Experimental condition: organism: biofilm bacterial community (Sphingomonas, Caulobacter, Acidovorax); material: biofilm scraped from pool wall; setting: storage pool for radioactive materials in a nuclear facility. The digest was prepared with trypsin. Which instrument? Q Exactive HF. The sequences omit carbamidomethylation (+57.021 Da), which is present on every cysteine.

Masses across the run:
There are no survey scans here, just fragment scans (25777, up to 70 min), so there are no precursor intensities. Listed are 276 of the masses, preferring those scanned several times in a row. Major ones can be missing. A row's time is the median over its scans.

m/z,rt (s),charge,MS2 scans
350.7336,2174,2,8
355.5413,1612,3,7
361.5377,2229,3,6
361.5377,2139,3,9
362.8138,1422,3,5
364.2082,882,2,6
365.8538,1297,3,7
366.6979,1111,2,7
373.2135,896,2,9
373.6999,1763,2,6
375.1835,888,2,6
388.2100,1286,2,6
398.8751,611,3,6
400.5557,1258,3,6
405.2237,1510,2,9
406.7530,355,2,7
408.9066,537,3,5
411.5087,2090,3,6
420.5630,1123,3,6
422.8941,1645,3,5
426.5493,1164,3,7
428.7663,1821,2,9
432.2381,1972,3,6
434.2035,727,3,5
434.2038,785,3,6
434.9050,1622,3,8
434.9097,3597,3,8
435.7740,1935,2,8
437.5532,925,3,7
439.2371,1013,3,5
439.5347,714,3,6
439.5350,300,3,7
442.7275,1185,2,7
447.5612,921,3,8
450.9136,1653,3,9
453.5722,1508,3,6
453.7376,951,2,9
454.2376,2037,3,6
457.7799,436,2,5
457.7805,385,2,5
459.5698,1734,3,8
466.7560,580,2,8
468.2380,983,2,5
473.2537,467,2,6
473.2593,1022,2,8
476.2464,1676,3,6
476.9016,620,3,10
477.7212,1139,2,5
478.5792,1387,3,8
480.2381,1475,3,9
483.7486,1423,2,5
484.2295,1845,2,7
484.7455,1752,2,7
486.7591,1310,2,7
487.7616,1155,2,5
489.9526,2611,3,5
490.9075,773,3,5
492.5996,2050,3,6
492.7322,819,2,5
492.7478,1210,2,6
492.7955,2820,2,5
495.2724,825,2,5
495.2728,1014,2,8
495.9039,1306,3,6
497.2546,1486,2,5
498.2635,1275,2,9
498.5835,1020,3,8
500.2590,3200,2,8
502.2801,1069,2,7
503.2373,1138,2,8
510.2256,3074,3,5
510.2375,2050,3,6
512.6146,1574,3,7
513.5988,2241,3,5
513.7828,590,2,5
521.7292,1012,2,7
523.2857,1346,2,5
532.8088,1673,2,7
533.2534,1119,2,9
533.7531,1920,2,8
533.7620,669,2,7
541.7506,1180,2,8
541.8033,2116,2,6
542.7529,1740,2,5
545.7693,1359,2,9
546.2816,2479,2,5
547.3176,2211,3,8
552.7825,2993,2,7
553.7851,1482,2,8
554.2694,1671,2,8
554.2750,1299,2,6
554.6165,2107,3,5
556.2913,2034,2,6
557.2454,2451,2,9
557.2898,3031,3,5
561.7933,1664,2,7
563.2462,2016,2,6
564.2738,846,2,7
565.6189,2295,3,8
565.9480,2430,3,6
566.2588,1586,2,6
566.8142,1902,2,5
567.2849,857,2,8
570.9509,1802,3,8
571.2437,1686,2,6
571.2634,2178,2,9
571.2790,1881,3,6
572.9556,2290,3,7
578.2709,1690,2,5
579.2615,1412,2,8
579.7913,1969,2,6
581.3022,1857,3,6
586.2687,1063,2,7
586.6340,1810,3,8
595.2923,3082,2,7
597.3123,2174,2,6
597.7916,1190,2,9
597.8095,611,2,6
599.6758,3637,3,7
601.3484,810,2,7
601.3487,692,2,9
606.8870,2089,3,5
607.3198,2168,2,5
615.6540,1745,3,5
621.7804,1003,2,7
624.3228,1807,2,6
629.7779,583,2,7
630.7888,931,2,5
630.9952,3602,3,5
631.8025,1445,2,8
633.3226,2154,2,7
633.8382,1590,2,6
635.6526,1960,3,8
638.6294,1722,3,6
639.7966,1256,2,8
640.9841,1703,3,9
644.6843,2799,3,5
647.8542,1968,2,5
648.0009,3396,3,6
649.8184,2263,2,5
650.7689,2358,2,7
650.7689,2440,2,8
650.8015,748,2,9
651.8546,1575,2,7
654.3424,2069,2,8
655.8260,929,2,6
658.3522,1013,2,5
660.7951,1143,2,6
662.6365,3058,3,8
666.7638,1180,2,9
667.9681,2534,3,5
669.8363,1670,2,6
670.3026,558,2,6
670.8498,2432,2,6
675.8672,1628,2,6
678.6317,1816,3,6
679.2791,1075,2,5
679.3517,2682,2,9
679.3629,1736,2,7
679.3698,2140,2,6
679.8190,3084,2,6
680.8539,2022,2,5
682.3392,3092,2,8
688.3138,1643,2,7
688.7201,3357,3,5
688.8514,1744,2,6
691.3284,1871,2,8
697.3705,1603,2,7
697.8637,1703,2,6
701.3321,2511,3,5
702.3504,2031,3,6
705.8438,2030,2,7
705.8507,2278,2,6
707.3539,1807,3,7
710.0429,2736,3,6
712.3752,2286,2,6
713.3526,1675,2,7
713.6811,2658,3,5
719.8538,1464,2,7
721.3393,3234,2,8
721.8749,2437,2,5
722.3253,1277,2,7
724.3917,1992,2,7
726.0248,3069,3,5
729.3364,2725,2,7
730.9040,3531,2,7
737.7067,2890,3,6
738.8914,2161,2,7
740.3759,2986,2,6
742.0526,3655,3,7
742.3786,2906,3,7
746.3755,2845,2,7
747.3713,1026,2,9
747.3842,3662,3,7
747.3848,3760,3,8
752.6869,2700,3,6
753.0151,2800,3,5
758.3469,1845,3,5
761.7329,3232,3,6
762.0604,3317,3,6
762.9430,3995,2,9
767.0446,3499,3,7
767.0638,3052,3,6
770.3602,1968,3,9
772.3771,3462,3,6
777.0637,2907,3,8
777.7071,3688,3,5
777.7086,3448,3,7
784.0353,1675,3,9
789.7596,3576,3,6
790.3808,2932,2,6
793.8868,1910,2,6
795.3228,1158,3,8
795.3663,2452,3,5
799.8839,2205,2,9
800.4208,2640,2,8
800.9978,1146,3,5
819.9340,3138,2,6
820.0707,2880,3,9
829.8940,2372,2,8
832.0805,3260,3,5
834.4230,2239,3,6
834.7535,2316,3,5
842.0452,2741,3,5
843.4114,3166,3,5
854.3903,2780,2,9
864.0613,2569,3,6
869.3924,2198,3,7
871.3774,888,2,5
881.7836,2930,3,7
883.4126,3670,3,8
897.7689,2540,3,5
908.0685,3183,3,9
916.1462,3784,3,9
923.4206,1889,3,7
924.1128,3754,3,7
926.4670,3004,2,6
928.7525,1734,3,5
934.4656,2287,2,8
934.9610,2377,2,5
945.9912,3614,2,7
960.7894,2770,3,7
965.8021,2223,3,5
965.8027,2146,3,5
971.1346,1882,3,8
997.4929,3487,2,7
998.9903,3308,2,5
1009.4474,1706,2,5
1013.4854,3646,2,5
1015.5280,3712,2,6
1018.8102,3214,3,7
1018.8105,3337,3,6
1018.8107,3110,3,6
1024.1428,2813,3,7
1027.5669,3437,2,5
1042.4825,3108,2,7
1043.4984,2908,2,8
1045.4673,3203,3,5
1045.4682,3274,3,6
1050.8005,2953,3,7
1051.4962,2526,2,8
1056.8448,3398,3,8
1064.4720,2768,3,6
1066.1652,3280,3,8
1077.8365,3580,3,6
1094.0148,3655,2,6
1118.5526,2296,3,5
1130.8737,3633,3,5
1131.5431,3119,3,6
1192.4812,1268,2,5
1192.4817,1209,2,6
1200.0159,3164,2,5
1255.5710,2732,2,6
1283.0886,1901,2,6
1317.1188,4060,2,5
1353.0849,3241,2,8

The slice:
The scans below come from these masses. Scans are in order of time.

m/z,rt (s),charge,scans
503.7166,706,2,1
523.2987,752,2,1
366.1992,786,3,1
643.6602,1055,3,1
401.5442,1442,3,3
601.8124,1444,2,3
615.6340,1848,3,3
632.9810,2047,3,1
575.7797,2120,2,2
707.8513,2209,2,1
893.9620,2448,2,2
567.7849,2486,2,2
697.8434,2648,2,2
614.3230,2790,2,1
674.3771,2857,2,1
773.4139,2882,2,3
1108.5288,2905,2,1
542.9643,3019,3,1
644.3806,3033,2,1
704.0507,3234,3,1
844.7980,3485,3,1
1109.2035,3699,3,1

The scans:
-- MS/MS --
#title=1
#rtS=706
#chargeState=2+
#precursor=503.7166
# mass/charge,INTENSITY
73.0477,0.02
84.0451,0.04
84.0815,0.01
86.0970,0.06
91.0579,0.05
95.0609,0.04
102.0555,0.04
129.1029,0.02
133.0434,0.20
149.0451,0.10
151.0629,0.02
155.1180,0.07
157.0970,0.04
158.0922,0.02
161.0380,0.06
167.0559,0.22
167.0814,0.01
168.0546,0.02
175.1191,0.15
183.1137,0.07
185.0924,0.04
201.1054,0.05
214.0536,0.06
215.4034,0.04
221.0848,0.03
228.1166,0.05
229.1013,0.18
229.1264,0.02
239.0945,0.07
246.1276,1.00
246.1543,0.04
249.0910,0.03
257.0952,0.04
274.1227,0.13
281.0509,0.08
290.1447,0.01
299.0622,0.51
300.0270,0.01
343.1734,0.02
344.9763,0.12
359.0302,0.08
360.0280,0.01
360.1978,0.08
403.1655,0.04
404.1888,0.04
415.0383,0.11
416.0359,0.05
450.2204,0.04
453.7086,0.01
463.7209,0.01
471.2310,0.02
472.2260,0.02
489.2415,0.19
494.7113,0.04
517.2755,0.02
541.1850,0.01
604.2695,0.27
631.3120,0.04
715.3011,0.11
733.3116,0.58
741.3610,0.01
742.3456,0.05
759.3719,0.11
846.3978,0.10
Fragment ions:
84.0451 Imm-E-H2O
86.0970 Imm-L/I
102.0555 Imm-E
133.0434 a1
158.0922 y1-NH3
175.1191 y1
246.1276 a2
246.1543 y2
274.1227 b2
343.1734 y3-NH3
360.1978 y3
403.1655 b3
471.2310 y4-H2O
489.2415 y4
494.7113 precursor-H2O^2
604.2695 y5
715.3011 y6-H2O
733.3116 y6
846.3978 y7
Top hit: CLEDENAR - 99%

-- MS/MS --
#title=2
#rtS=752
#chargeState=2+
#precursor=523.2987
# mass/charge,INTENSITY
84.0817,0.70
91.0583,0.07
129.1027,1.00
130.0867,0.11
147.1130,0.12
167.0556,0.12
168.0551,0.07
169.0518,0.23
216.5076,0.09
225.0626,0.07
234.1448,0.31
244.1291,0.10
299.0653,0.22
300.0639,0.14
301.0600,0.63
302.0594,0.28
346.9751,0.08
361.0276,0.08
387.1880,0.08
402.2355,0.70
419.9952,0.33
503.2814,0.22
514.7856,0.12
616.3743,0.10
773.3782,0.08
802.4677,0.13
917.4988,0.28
Fragment ions:
84.0817 Imm-K-NH3
129.1027 y1-H2O
130.0867 y1-NH3
147.1130 y1
234.1448 y2
244.1291 b2
402.2355 y4
503.2814 y5
514.7856 precursor-NH3^2
616.3743 y6
802.4677 y8
917.4988 y9
Top hit: KDSVLTPASK - 99%

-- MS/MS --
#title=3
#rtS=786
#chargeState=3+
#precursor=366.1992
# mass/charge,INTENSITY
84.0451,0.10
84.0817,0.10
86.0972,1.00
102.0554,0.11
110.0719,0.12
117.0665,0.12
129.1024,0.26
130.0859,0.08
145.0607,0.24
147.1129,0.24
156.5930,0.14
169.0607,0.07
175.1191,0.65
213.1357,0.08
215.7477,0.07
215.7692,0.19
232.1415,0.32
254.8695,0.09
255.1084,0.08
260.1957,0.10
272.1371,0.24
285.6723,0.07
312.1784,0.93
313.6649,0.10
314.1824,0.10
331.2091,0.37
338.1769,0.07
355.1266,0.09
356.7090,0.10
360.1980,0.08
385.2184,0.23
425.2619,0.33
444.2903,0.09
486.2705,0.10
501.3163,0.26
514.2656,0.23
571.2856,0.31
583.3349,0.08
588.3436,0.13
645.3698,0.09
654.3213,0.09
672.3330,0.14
Fragment ions:
84.0451 Imm-E-H2O
86.0972 Imm-L/I
102.0554 Imm-E
110.0719 Imm-H
156.5930 y2^2
175.1191 y1
213.1357 y3^2
255.1084 b2-NH3
272.1371 b2
312.1784 y2
360.1980 precursor-H2O^3
385.2184 b3
425.2619 y3
486.2705 a4
514.2656 b4
571.2856 b5
583.3349 y5
654.3213 b6-H2O
672.3330 b6
Top hit: DRIEGTLHR - 99%

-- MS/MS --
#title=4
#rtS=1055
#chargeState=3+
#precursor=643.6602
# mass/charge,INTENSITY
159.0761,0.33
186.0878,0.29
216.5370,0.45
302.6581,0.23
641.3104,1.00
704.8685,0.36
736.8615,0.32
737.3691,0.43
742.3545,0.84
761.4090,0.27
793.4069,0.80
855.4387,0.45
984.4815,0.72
Fragment ions:
159.0761 b2
186.0878 internal GQ
641.3104 y6
704.8685 y14-CH4SO^2
736.8615 y14^2
737.3691 y14^2 iso1
742.3545 y7
761.4090 y15-CH4SO^2
793.4069 y15^2
855.4387 y8
984.4815 y9
Top hit: GTGQLGGM[Oxidation]KVELTGSHNAR - 90%

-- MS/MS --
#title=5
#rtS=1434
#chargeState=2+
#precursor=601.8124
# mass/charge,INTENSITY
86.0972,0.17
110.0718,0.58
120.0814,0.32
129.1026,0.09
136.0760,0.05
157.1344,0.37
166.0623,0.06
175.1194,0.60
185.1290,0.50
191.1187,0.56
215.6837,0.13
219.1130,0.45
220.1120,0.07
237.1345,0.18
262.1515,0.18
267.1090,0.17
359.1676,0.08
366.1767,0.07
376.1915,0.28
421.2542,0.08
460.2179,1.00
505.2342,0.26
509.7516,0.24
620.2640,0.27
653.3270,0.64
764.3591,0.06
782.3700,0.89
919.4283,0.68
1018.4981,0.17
Fragment ions:
86.0972 Imm-L/I
110.0718 Imm-H
136.0760 Imm-Y
157.1344 a2
175.1194 y1
185.1290 b2
237.1345 internal VH
267.1090 internal HE
366.1767 internal VHE
421.2542 b4
460.2179 y7^2
509.7516 y8^2
653.3270 y5
764.3591 y6-H2O
782.3700 y6
919.4283 y7
1018.4981 y8
Top hit: ALVHESIYDR - 99%

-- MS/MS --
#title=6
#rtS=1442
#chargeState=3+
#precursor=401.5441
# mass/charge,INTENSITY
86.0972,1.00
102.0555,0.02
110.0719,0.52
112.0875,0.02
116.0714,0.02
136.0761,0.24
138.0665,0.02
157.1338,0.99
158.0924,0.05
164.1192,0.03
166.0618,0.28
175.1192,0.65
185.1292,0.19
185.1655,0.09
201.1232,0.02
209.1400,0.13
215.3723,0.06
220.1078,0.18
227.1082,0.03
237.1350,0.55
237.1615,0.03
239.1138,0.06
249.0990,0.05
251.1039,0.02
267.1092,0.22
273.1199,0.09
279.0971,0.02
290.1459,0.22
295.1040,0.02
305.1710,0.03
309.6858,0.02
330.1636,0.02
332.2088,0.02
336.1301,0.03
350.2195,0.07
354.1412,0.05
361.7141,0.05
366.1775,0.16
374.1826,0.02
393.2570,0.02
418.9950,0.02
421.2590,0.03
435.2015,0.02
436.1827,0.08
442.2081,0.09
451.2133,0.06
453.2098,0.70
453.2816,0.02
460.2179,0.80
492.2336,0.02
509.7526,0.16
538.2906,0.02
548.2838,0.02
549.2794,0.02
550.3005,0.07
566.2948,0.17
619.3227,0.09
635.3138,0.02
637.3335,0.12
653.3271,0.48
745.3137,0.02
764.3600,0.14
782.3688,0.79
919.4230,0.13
Same neutral mass as scan 5, in a different charge state and at about the same time. The peaks in common include scan 5's b2, b4, y1, y5, y6, y7, y7^2 and y8^2.
Fragment ions:
86.0972 Imm-L/I
102.0555 Imm-E
110.0719 Imm-H
112.0875 Imm-R-NH3
136.0761 Imm-Y
157.1338 a2
158.0924 y1-NH3
175.1192 y1
185.1292 b2
201.1232 internal SI
209.1400 internal VH-CO
227.1082 y3^2
237.1350 internal VH
239.1138 internal HE-CO
249.0990 internal HE-H2O
251.1039 internal YD-CO
267.1092 internal HE
273.1199 y2-NH3
279.0971 internal YD
290.1459 y2
336.1301 internal HES-H2O
350.2195 internal LVH
354.1412 internal HES
366.1775 internal VHE
421.2590 b4
435.2015 y3-H2O
436.1827 y3-NH3
451.2133 y7-H2O^2
453.2098 y3
460.2179 y7^2
509.7526 y8^2
548.2838 y4-H2O
550.3005 b5
566.2948 y4
619.3227 b6-H2O
635.3138 y5-H2O
637.3335 b6
653.3271 y5
764.3600 y6-H2O
782.3688 y6
919.4230 y7
Top hit: ALVHESIYDR - 99%

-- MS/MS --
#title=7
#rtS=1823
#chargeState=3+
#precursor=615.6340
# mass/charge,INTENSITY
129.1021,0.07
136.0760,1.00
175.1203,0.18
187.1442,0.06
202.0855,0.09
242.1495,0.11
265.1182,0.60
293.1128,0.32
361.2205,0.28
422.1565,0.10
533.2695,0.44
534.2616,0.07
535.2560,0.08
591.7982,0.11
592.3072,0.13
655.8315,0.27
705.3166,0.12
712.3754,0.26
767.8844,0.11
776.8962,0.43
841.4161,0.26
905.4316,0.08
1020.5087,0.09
Fragment ions:
136.0760 Imm-Y
175.1203 y1
242.1495 internal LQ
265.1182 a2
293.1128 b2
422.1565 b3
591.7982 y11^2
655.8315 y12^2
712.3754 y13^2
767.8844 y14-H2O^2
776.8962 y14^2
841.4161 y15^2
Top hit: YEELQVSAGRHGDDLR - 90%

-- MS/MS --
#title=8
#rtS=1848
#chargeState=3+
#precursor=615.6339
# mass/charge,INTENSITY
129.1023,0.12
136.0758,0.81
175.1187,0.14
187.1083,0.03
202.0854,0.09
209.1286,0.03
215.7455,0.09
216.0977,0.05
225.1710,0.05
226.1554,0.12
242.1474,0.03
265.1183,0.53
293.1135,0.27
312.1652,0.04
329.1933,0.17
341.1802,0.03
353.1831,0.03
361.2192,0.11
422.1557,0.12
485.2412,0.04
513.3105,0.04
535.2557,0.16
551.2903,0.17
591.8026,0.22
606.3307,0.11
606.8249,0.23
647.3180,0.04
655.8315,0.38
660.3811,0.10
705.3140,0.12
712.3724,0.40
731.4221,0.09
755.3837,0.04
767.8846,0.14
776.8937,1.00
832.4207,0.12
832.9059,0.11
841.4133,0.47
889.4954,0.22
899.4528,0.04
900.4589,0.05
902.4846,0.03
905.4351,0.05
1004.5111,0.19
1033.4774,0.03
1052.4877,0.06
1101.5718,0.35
Same precursor as scan 7 and at about the same time. Shared peaks include that scan's b2, b3, y1, y11^2, y12^2, y13^2, y14^2 and y15^2.
Fragment ions:
136.0758 Imm-Y
175.1187 y1
187.1083 internal VS
216.0977 internal SAG
242.1474 internal LQ
265.1183 a2
293.1135 b2
422.1557 b3
591.8026 y11^2
647.3180 y12-NH3^2
655.8315 y12^2
712.3724 y13^2
767.8846 y14-H2O^2
776.8937 y14^2
832.9059 y15-NH3^2
841.4133 y15^2
Top hit: YEELQVSAGRHGDDLR - 90%

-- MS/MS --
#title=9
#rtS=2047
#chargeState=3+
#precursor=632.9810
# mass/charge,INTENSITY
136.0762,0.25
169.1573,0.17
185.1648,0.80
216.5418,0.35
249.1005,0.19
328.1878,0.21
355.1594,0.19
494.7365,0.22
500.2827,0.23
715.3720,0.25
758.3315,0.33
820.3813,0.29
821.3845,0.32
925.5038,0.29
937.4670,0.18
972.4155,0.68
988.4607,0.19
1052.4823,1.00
Fragment ions:
355.1594 b4-NH3
500.2827 y4
715.3720 y6
758.3315 b8
925.5038 y8
972.4155 b10
Top hit: KAGDEDAAVDPLTNPEVR - 60%

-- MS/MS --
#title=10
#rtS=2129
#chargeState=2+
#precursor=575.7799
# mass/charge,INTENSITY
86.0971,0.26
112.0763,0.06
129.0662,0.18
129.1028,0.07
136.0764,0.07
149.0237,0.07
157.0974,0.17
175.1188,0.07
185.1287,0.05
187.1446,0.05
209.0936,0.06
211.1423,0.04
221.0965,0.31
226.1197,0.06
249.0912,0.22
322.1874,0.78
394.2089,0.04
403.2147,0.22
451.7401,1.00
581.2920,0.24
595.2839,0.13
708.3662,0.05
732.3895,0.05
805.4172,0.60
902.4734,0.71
Fragment ions:
86.0971 Imm-L/I
175.1188 y1
211.1423 internal PL
221.0965 a2
249.0912 b2
322.1874 y2
394.2089 y7-H2O^2
403.2147 y7^2
451.7401 y8^2
581.2920 internal PPLTGD
595.2839 y5
708.3662 y6
805.4172 y7
902.4734 y8
Top hit: M[Oxidation]TPPLTGDFR - 99%

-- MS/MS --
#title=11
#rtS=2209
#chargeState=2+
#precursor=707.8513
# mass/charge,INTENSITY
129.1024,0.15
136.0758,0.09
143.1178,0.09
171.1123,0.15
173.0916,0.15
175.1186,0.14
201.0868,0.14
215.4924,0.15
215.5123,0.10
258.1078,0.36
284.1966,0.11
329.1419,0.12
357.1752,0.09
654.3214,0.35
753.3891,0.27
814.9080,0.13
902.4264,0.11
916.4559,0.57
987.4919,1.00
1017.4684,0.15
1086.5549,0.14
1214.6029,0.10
Fragment ions:
136.0758 Imm-Y
143.1178 internal AV-CO
171.1123 internal AV
173.0916 a2
175.1186 y1
201.0868 b2
258.1078 b3
329.1419 b4
357.1752 internal EGAV
654.3214 y5
753.3891 y6
916.4559 y7
987.4919 y8
1086.5549 y9
1214.6029 y11
Top hit: AEGAVAYVTQSYR - 99%

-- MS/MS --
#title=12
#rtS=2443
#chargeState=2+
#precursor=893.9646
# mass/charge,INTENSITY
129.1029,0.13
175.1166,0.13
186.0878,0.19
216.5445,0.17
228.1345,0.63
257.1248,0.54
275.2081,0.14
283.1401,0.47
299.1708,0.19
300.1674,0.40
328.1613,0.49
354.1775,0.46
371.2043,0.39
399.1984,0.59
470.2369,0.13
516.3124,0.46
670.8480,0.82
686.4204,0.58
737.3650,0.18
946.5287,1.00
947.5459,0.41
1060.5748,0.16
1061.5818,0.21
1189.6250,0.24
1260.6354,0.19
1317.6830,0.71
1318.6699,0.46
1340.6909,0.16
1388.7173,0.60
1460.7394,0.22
Fragment ions:
129.1029 y1-H2O
186.0878 internal GQ
228.1345 internal GLG
257.1248 b4
299.1708 internal LGQ
300.1674 a5
328.1613 b5
371.2043 a6
399.1984 b6
470.2369 b7
516.3124 y5
686.4204 y7
946.5287 y9
1060.5748 y10
1061.5818 y10 iso1
1189.6250 y11
1317.6830 y13
1388.7173 y14
Top hit: AAGGAAAGAENPYGLGQALK - 90%

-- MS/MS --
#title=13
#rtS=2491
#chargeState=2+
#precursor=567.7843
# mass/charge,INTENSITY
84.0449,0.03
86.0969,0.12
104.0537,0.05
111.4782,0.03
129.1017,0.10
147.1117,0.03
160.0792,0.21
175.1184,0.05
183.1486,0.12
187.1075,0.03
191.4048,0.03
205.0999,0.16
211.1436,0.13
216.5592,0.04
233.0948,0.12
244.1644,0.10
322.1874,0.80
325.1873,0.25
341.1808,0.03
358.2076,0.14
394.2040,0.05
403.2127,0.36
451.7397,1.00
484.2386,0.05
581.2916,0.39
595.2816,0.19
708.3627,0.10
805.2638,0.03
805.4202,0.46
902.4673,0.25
Compared with scan 10, this peptide measures about 15.99 Da lighter. The peaks in common include scan 10's y1, y2, y5, y6, y7, y7^2, y8 and y8^2. Moved by the same mass: scan 10's b2 to 233.0948.
Fragment ions:
86.0969 Imm-L/I
104.0537 Imm-M
175.1184 y1
183.1486 internal PL-CO
205.0999 a2
211.1436 internal PL
233.0948 b2
322.1874 y2
394.2040 y7-H2O^2
403.2127 y7^2
451.7397 y8^2
484.2386 internal PLTGD
581.2916 internal PPLTGD
595.2816 y5
708.3627 y6
805.4202 y7
902.4673 y8
Top hit: MTPPLTGDFR - 99%

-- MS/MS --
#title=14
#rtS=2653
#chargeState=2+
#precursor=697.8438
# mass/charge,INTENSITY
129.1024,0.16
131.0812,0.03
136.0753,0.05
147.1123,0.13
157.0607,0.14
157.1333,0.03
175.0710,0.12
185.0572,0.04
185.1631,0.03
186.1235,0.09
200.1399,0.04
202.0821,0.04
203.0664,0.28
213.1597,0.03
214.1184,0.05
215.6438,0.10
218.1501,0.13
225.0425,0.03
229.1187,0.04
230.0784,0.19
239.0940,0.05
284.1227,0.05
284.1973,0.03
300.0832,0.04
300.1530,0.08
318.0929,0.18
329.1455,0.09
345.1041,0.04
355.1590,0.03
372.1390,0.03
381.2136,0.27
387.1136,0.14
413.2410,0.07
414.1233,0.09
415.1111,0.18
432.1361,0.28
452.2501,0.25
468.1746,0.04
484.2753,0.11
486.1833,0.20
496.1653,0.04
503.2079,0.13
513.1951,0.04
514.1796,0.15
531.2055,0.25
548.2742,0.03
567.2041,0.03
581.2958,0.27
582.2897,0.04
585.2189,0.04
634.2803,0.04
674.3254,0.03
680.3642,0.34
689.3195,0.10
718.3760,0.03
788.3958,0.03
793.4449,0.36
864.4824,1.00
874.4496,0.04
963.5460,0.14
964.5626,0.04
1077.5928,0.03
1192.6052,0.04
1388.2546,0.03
Fragment ions:
129.1024 y1-H2O
136.0753 Imm-Y
147.1123 y1
175.0710 a2
185.0572 b2-H2O
185.1631 internal LV-CO
186.1235 internal NV-CO
200.1399 y2-H2O
202.0821 internal DN-CO
203.0664 b2
213.1597 internal LV
214.1184 internal NV
218.1501 y2
229.1187 internal VE
230.0784 internal DN
284.1973 internal VAL
300.0832 b3-H2O
300.1530 internal VEA
318.0929 b3
329.1455 internal DNV
345.1041 internal DDN
381.2136 y3
413.2410 internal ALVE
414.1233 b4-H2O
415.1111 b4-NH3
432.1361 b4
452.2501 y4
503.2079 a5
513.1951 b5-H2O
514.1796 b5-NH3
531.2055 b5
581.2958 y5
585.2189 b6-NH3
680.3642 y6
793.4449 y7
864.4824 y8
963.5460 y9
1077.5928 y10
Top hit: SDDNVALVEAYAK - 99%

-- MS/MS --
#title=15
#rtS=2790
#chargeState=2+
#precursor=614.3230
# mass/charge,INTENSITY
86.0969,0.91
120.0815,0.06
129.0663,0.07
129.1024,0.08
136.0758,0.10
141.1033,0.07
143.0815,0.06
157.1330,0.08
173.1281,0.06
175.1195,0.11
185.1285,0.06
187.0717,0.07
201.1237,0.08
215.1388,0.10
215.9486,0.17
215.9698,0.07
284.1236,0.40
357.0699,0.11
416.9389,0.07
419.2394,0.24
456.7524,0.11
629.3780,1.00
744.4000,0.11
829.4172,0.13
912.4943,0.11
Fragment ions:
86.0969 Imm-L/I
120.0815 Imm-F
173.1281 a2
175.1195 y1
187.0717 internal AD
201.1237 b2
284.1236 internal DPA
419.2394 y3
456.7524 y8^2
629.3780 y5
744.4000 y6
912.4943 y8
Top hit: LSDPADPIPFR - 99%

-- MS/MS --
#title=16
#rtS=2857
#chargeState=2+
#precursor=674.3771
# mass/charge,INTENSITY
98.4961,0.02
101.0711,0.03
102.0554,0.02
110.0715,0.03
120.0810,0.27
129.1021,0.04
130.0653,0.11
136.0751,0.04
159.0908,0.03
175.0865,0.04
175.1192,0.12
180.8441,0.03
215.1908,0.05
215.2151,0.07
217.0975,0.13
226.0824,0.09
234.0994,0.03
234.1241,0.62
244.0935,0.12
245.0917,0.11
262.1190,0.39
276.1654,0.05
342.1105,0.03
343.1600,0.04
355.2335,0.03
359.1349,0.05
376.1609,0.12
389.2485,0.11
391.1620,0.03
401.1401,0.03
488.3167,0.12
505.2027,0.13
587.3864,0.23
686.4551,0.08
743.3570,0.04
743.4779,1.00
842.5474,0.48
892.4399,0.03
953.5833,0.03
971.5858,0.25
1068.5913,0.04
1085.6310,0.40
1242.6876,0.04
Fragment ions:
102.0554 Imm-E
120.0810 Imm-F
175.1192 y1
226.0824 internal NE-H2O
234.1241 a2
244.0935 internal NE
245.0917 b2-NH3
262.1190 b2
276.1654 y2
343.1600 internal NEV
355.2335 internal VGVV
359.1349 b3-NH3
376.1609 b3
389.2485 y3
391.1620 internal FNE
488.3167 y4
505.2027 b4
587.3864 y5
686.4551 y6
743.4779 y7
842.5474 y8
953.5833 y9-H2O
971.5858 y9
1068.5913 y10-NH3
1085.6310 y10
Top hit: NFNEVGVVVITR with an M+1 precursor - 99%

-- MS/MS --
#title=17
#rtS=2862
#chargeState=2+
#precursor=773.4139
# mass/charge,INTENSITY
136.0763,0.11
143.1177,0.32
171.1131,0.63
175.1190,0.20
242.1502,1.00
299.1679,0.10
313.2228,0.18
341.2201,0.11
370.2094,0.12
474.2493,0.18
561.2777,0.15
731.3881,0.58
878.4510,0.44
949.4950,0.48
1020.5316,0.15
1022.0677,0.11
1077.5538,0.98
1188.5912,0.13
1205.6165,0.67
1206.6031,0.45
Fragment ions:
143.1177 a2
171.1131 b2
175.1190 y1
242.1502 b3
313.2228 a4
341.2201 b4
370.2094 internal AAVQ
474.2493 y4
561.2777 y5
731.3881 y7
878.4510 y8
949.4950 y9
1020.5316 y10
1077.5538 y11
1188.5912 y12-NH3
1205.6165 y12
Top hit: VAAVQGAAFGLSPAMR - 99%

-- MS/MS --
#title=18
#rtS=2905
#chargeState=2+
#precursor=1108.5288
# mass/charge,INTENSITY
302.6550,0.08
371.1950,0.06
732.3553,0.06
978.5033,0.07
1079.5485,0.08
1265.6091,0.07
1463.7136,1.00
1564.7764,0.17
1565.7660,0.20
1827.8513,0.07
Fragment ions:
371.1950 b4-H2O
732.3553 y15^2
978.5033 y10
1079.5485 y11
1265.6091 y13
1463.7136 y15
1564.7764 y16
Top hit: TSSIDFTPTGETGSGPALTYGR with an M+1 precursor - 60%

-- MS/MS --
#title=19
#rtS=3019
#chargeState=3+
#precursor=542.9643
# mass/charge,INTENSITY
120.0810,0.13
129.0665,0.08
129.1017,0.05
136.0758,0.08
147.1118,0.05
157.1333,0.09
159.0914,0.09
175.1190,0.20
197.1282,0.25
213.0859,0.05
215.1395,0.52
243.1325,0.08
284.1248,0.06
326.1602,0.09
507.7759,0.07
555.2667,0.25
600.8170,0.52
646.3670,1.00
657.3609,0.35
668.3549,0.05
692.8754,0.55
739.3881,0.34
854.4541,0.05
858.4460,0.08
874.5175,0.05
Fragment ions:
120.0810 Imm-F
159.0914 Imm-W
175.1190 y1
213.0859 internal PD
215.1395 a2
243.1325 b2
507.7759 y8^2
555.2667 internal WRPD
600.8170 y9^2
646.3670 y5
657.3609 y10^2
692.8754 y11^2
858.4460 y7
Top hit: EIALWRPDPQFVR - 99%

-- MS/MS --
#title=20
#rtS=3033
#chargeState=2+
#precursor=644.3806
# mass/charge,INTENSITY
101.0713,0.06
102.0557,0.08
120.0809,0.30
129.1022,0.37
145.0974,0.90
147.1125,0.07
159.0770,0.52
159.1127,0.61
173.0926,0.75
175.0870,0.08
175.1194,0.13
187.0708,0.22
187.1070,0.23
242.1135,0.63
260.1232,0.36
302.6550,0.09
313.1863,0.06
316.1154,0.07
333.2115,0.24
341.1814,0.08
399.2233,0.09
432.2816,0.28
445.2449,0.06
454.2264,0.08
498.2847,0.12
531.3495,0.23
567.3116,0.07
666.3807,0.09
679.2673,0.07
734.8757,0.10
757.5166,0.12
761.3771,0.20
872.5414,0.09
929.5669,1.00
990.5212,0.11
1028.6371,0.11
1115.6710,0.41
Fragment ions:
129.1022 y1-H2O
145.0974 a2
147.1125 y1
159.0770 internal AS
159.1127 internal SV-CO
173.0926 b2
187.1070 internal SV
242.1135 b3-H2O
260.1232 b3
333.2115 y3
341.1814 b4-H2O
399.2233 internal GDII
432.2816 y4
531.3495 y5
757.5166 y7
872.5414 y8
929.5669 y9
1028.6371 y10
1115.6710 y11
Top hit: TASVGDIIVVSVK - 99%

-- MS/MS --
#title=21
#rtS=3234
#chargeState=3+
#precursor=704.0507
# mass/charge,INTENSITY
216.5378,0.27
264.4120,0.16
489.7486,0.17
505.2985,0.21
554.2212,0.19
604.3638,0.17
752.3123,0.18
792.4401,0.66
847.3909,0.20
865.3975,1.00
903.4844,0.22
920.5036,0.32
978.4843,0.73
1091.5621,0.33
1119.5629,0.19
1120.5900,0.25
Fragment ions:
489.7486 b9^2
505.2985 y5
554.2212 b5
604.3638 y6
752.3123 b7
792.4401 y8
847.3909 b8-H2O
865.3975 b8
903.4844 y9-NH3
920.5036 y9
978.4843 b9
1091.5621 b10
Top hit: AEHDTPTLILVQSTVSGTLK - 90%

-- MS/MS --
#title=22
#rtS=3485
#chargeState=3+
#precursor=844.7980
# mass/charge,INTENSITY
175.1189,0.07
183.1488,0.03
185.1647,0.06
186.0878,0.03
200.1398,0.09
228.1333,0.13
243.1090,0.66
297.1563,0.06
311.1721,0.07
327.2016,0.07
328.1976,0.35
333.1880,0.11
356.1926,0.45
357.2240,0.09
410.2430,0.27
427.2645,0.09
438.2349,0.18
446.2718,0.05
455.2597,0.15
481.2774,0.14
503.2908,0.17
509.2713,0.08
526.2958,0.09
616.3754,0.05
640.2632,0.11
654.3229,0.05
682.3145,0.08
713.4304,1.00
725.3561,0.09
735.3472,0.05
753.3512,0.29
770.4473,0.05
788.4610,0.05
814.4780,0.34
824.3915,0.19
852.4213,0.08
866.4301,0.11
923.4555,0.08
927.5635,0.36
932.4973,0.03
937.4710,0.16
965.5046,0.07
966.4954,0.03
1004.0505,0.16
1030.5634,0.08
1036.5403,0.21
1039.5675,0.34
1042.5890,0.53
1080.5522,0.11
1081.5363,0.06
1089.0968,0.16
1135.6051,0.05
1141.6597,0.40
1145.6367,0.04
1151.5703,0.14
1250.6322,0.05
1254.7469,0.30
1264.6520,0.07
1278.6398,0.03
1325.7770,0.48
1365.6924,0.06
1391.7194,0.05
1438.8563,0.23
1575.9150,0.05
Fragment ions:
175.1189 y1
186.0878 internal AN
200.1398 internal NL-CO
228.1333 internal NL
243.1090 b3
327.2016 internal NLV
328.1976 a4
333.1880 y3
356.1926 b4
357.2240 y7^2
427.2645 a5
438.2349 b5-NH3
446.2718 y4
455.2597 b5
503.2908 y5
509.2713 b6-NH3
526.2958 b6
616.3754 y6
713.4304 y7
788.4610 y15^2
814.4780 y8
927.5635 y9
1004.0505 y20^2
1030.5634 y21-H2O^2
1039.5675 y21^2
1042.5890 y10
1089.0968 y22^2
1141.6597 y11
1145.6367 y23^2
1254.7469 y12
1278.6398 b14
1325.7770 y13
1391.7194 b15
1438.8563 y14
1575.9150 y15
Top hit: GANLVAGGTDTHLALVDLTPLGITGR - 99%

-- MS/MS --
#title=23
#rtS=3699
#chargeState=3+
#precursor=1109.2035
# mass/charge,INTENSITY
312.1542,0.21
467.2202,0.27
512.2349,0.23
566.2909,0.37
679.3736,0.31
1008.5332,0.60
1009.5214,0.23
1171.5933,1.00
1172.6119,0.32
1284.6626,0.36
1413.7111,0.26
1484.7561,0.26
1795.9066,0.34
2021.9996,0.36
Fragment ions:
312.1542 internal PDV
467.2202 y3
512.2349 internal PDVAE
566.2909 y4
679.3736 y5
1008.5332 y8
1171.5933 y9
1284.6626 y10
1413.7111 y11
1484.7561 y12
1795.9066 y15
2021.9996 y17
Top hit: QVNEAADFAEQTPEPDVAELYTEVLVERY - 90%

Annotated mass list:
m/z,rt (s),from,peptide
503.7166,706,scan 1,CLEDENAR
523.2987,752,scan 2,KDSVLTPASK
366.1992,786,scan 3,DRIEGTLHR
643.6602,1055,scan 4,GTGQLGGM[Oxidation]KVELTGSHNAR
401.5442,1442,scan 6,ALVHESIYDR
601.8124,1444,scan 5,ALVHESIYDR
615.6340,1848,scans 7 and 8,YEELQVSAGRHGDDLR
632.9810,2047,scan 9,KAGDEDAAVDPLTNPEVR (uncertain)
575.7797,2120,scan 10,M[Oxidation]TPPLTGDFR
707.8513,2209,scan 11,AEGAVAYVTQSYR
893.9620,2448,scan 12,AAGGAAAGAENPYGLGQALK
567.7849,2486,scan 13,MTPPLTGDFR
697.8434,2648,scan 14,SDDNVALVEAYAK
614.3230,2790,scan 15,LSDPADPIPFR
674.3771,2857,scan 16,NFNEVGVVVITR with an M+1 precursor
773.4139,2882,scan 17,VAAVQGAAFGLSPAMR
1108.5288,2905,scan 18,TSSIDFTPTGETGSGPALTYGR with an M+1 precursor (uncertain)
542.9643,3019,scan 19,EIALWRPDPQFVR
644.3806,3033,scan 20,TASVGDIIVVSVK
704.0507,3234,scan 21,AEHDTPTLILVQSTVSGTLK
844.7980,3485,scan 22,GANLVAGGTDTHLALVDLTPLGITGR
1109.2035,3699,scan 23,QVNEAADFAEQTPEPDVAELYTEVLVERY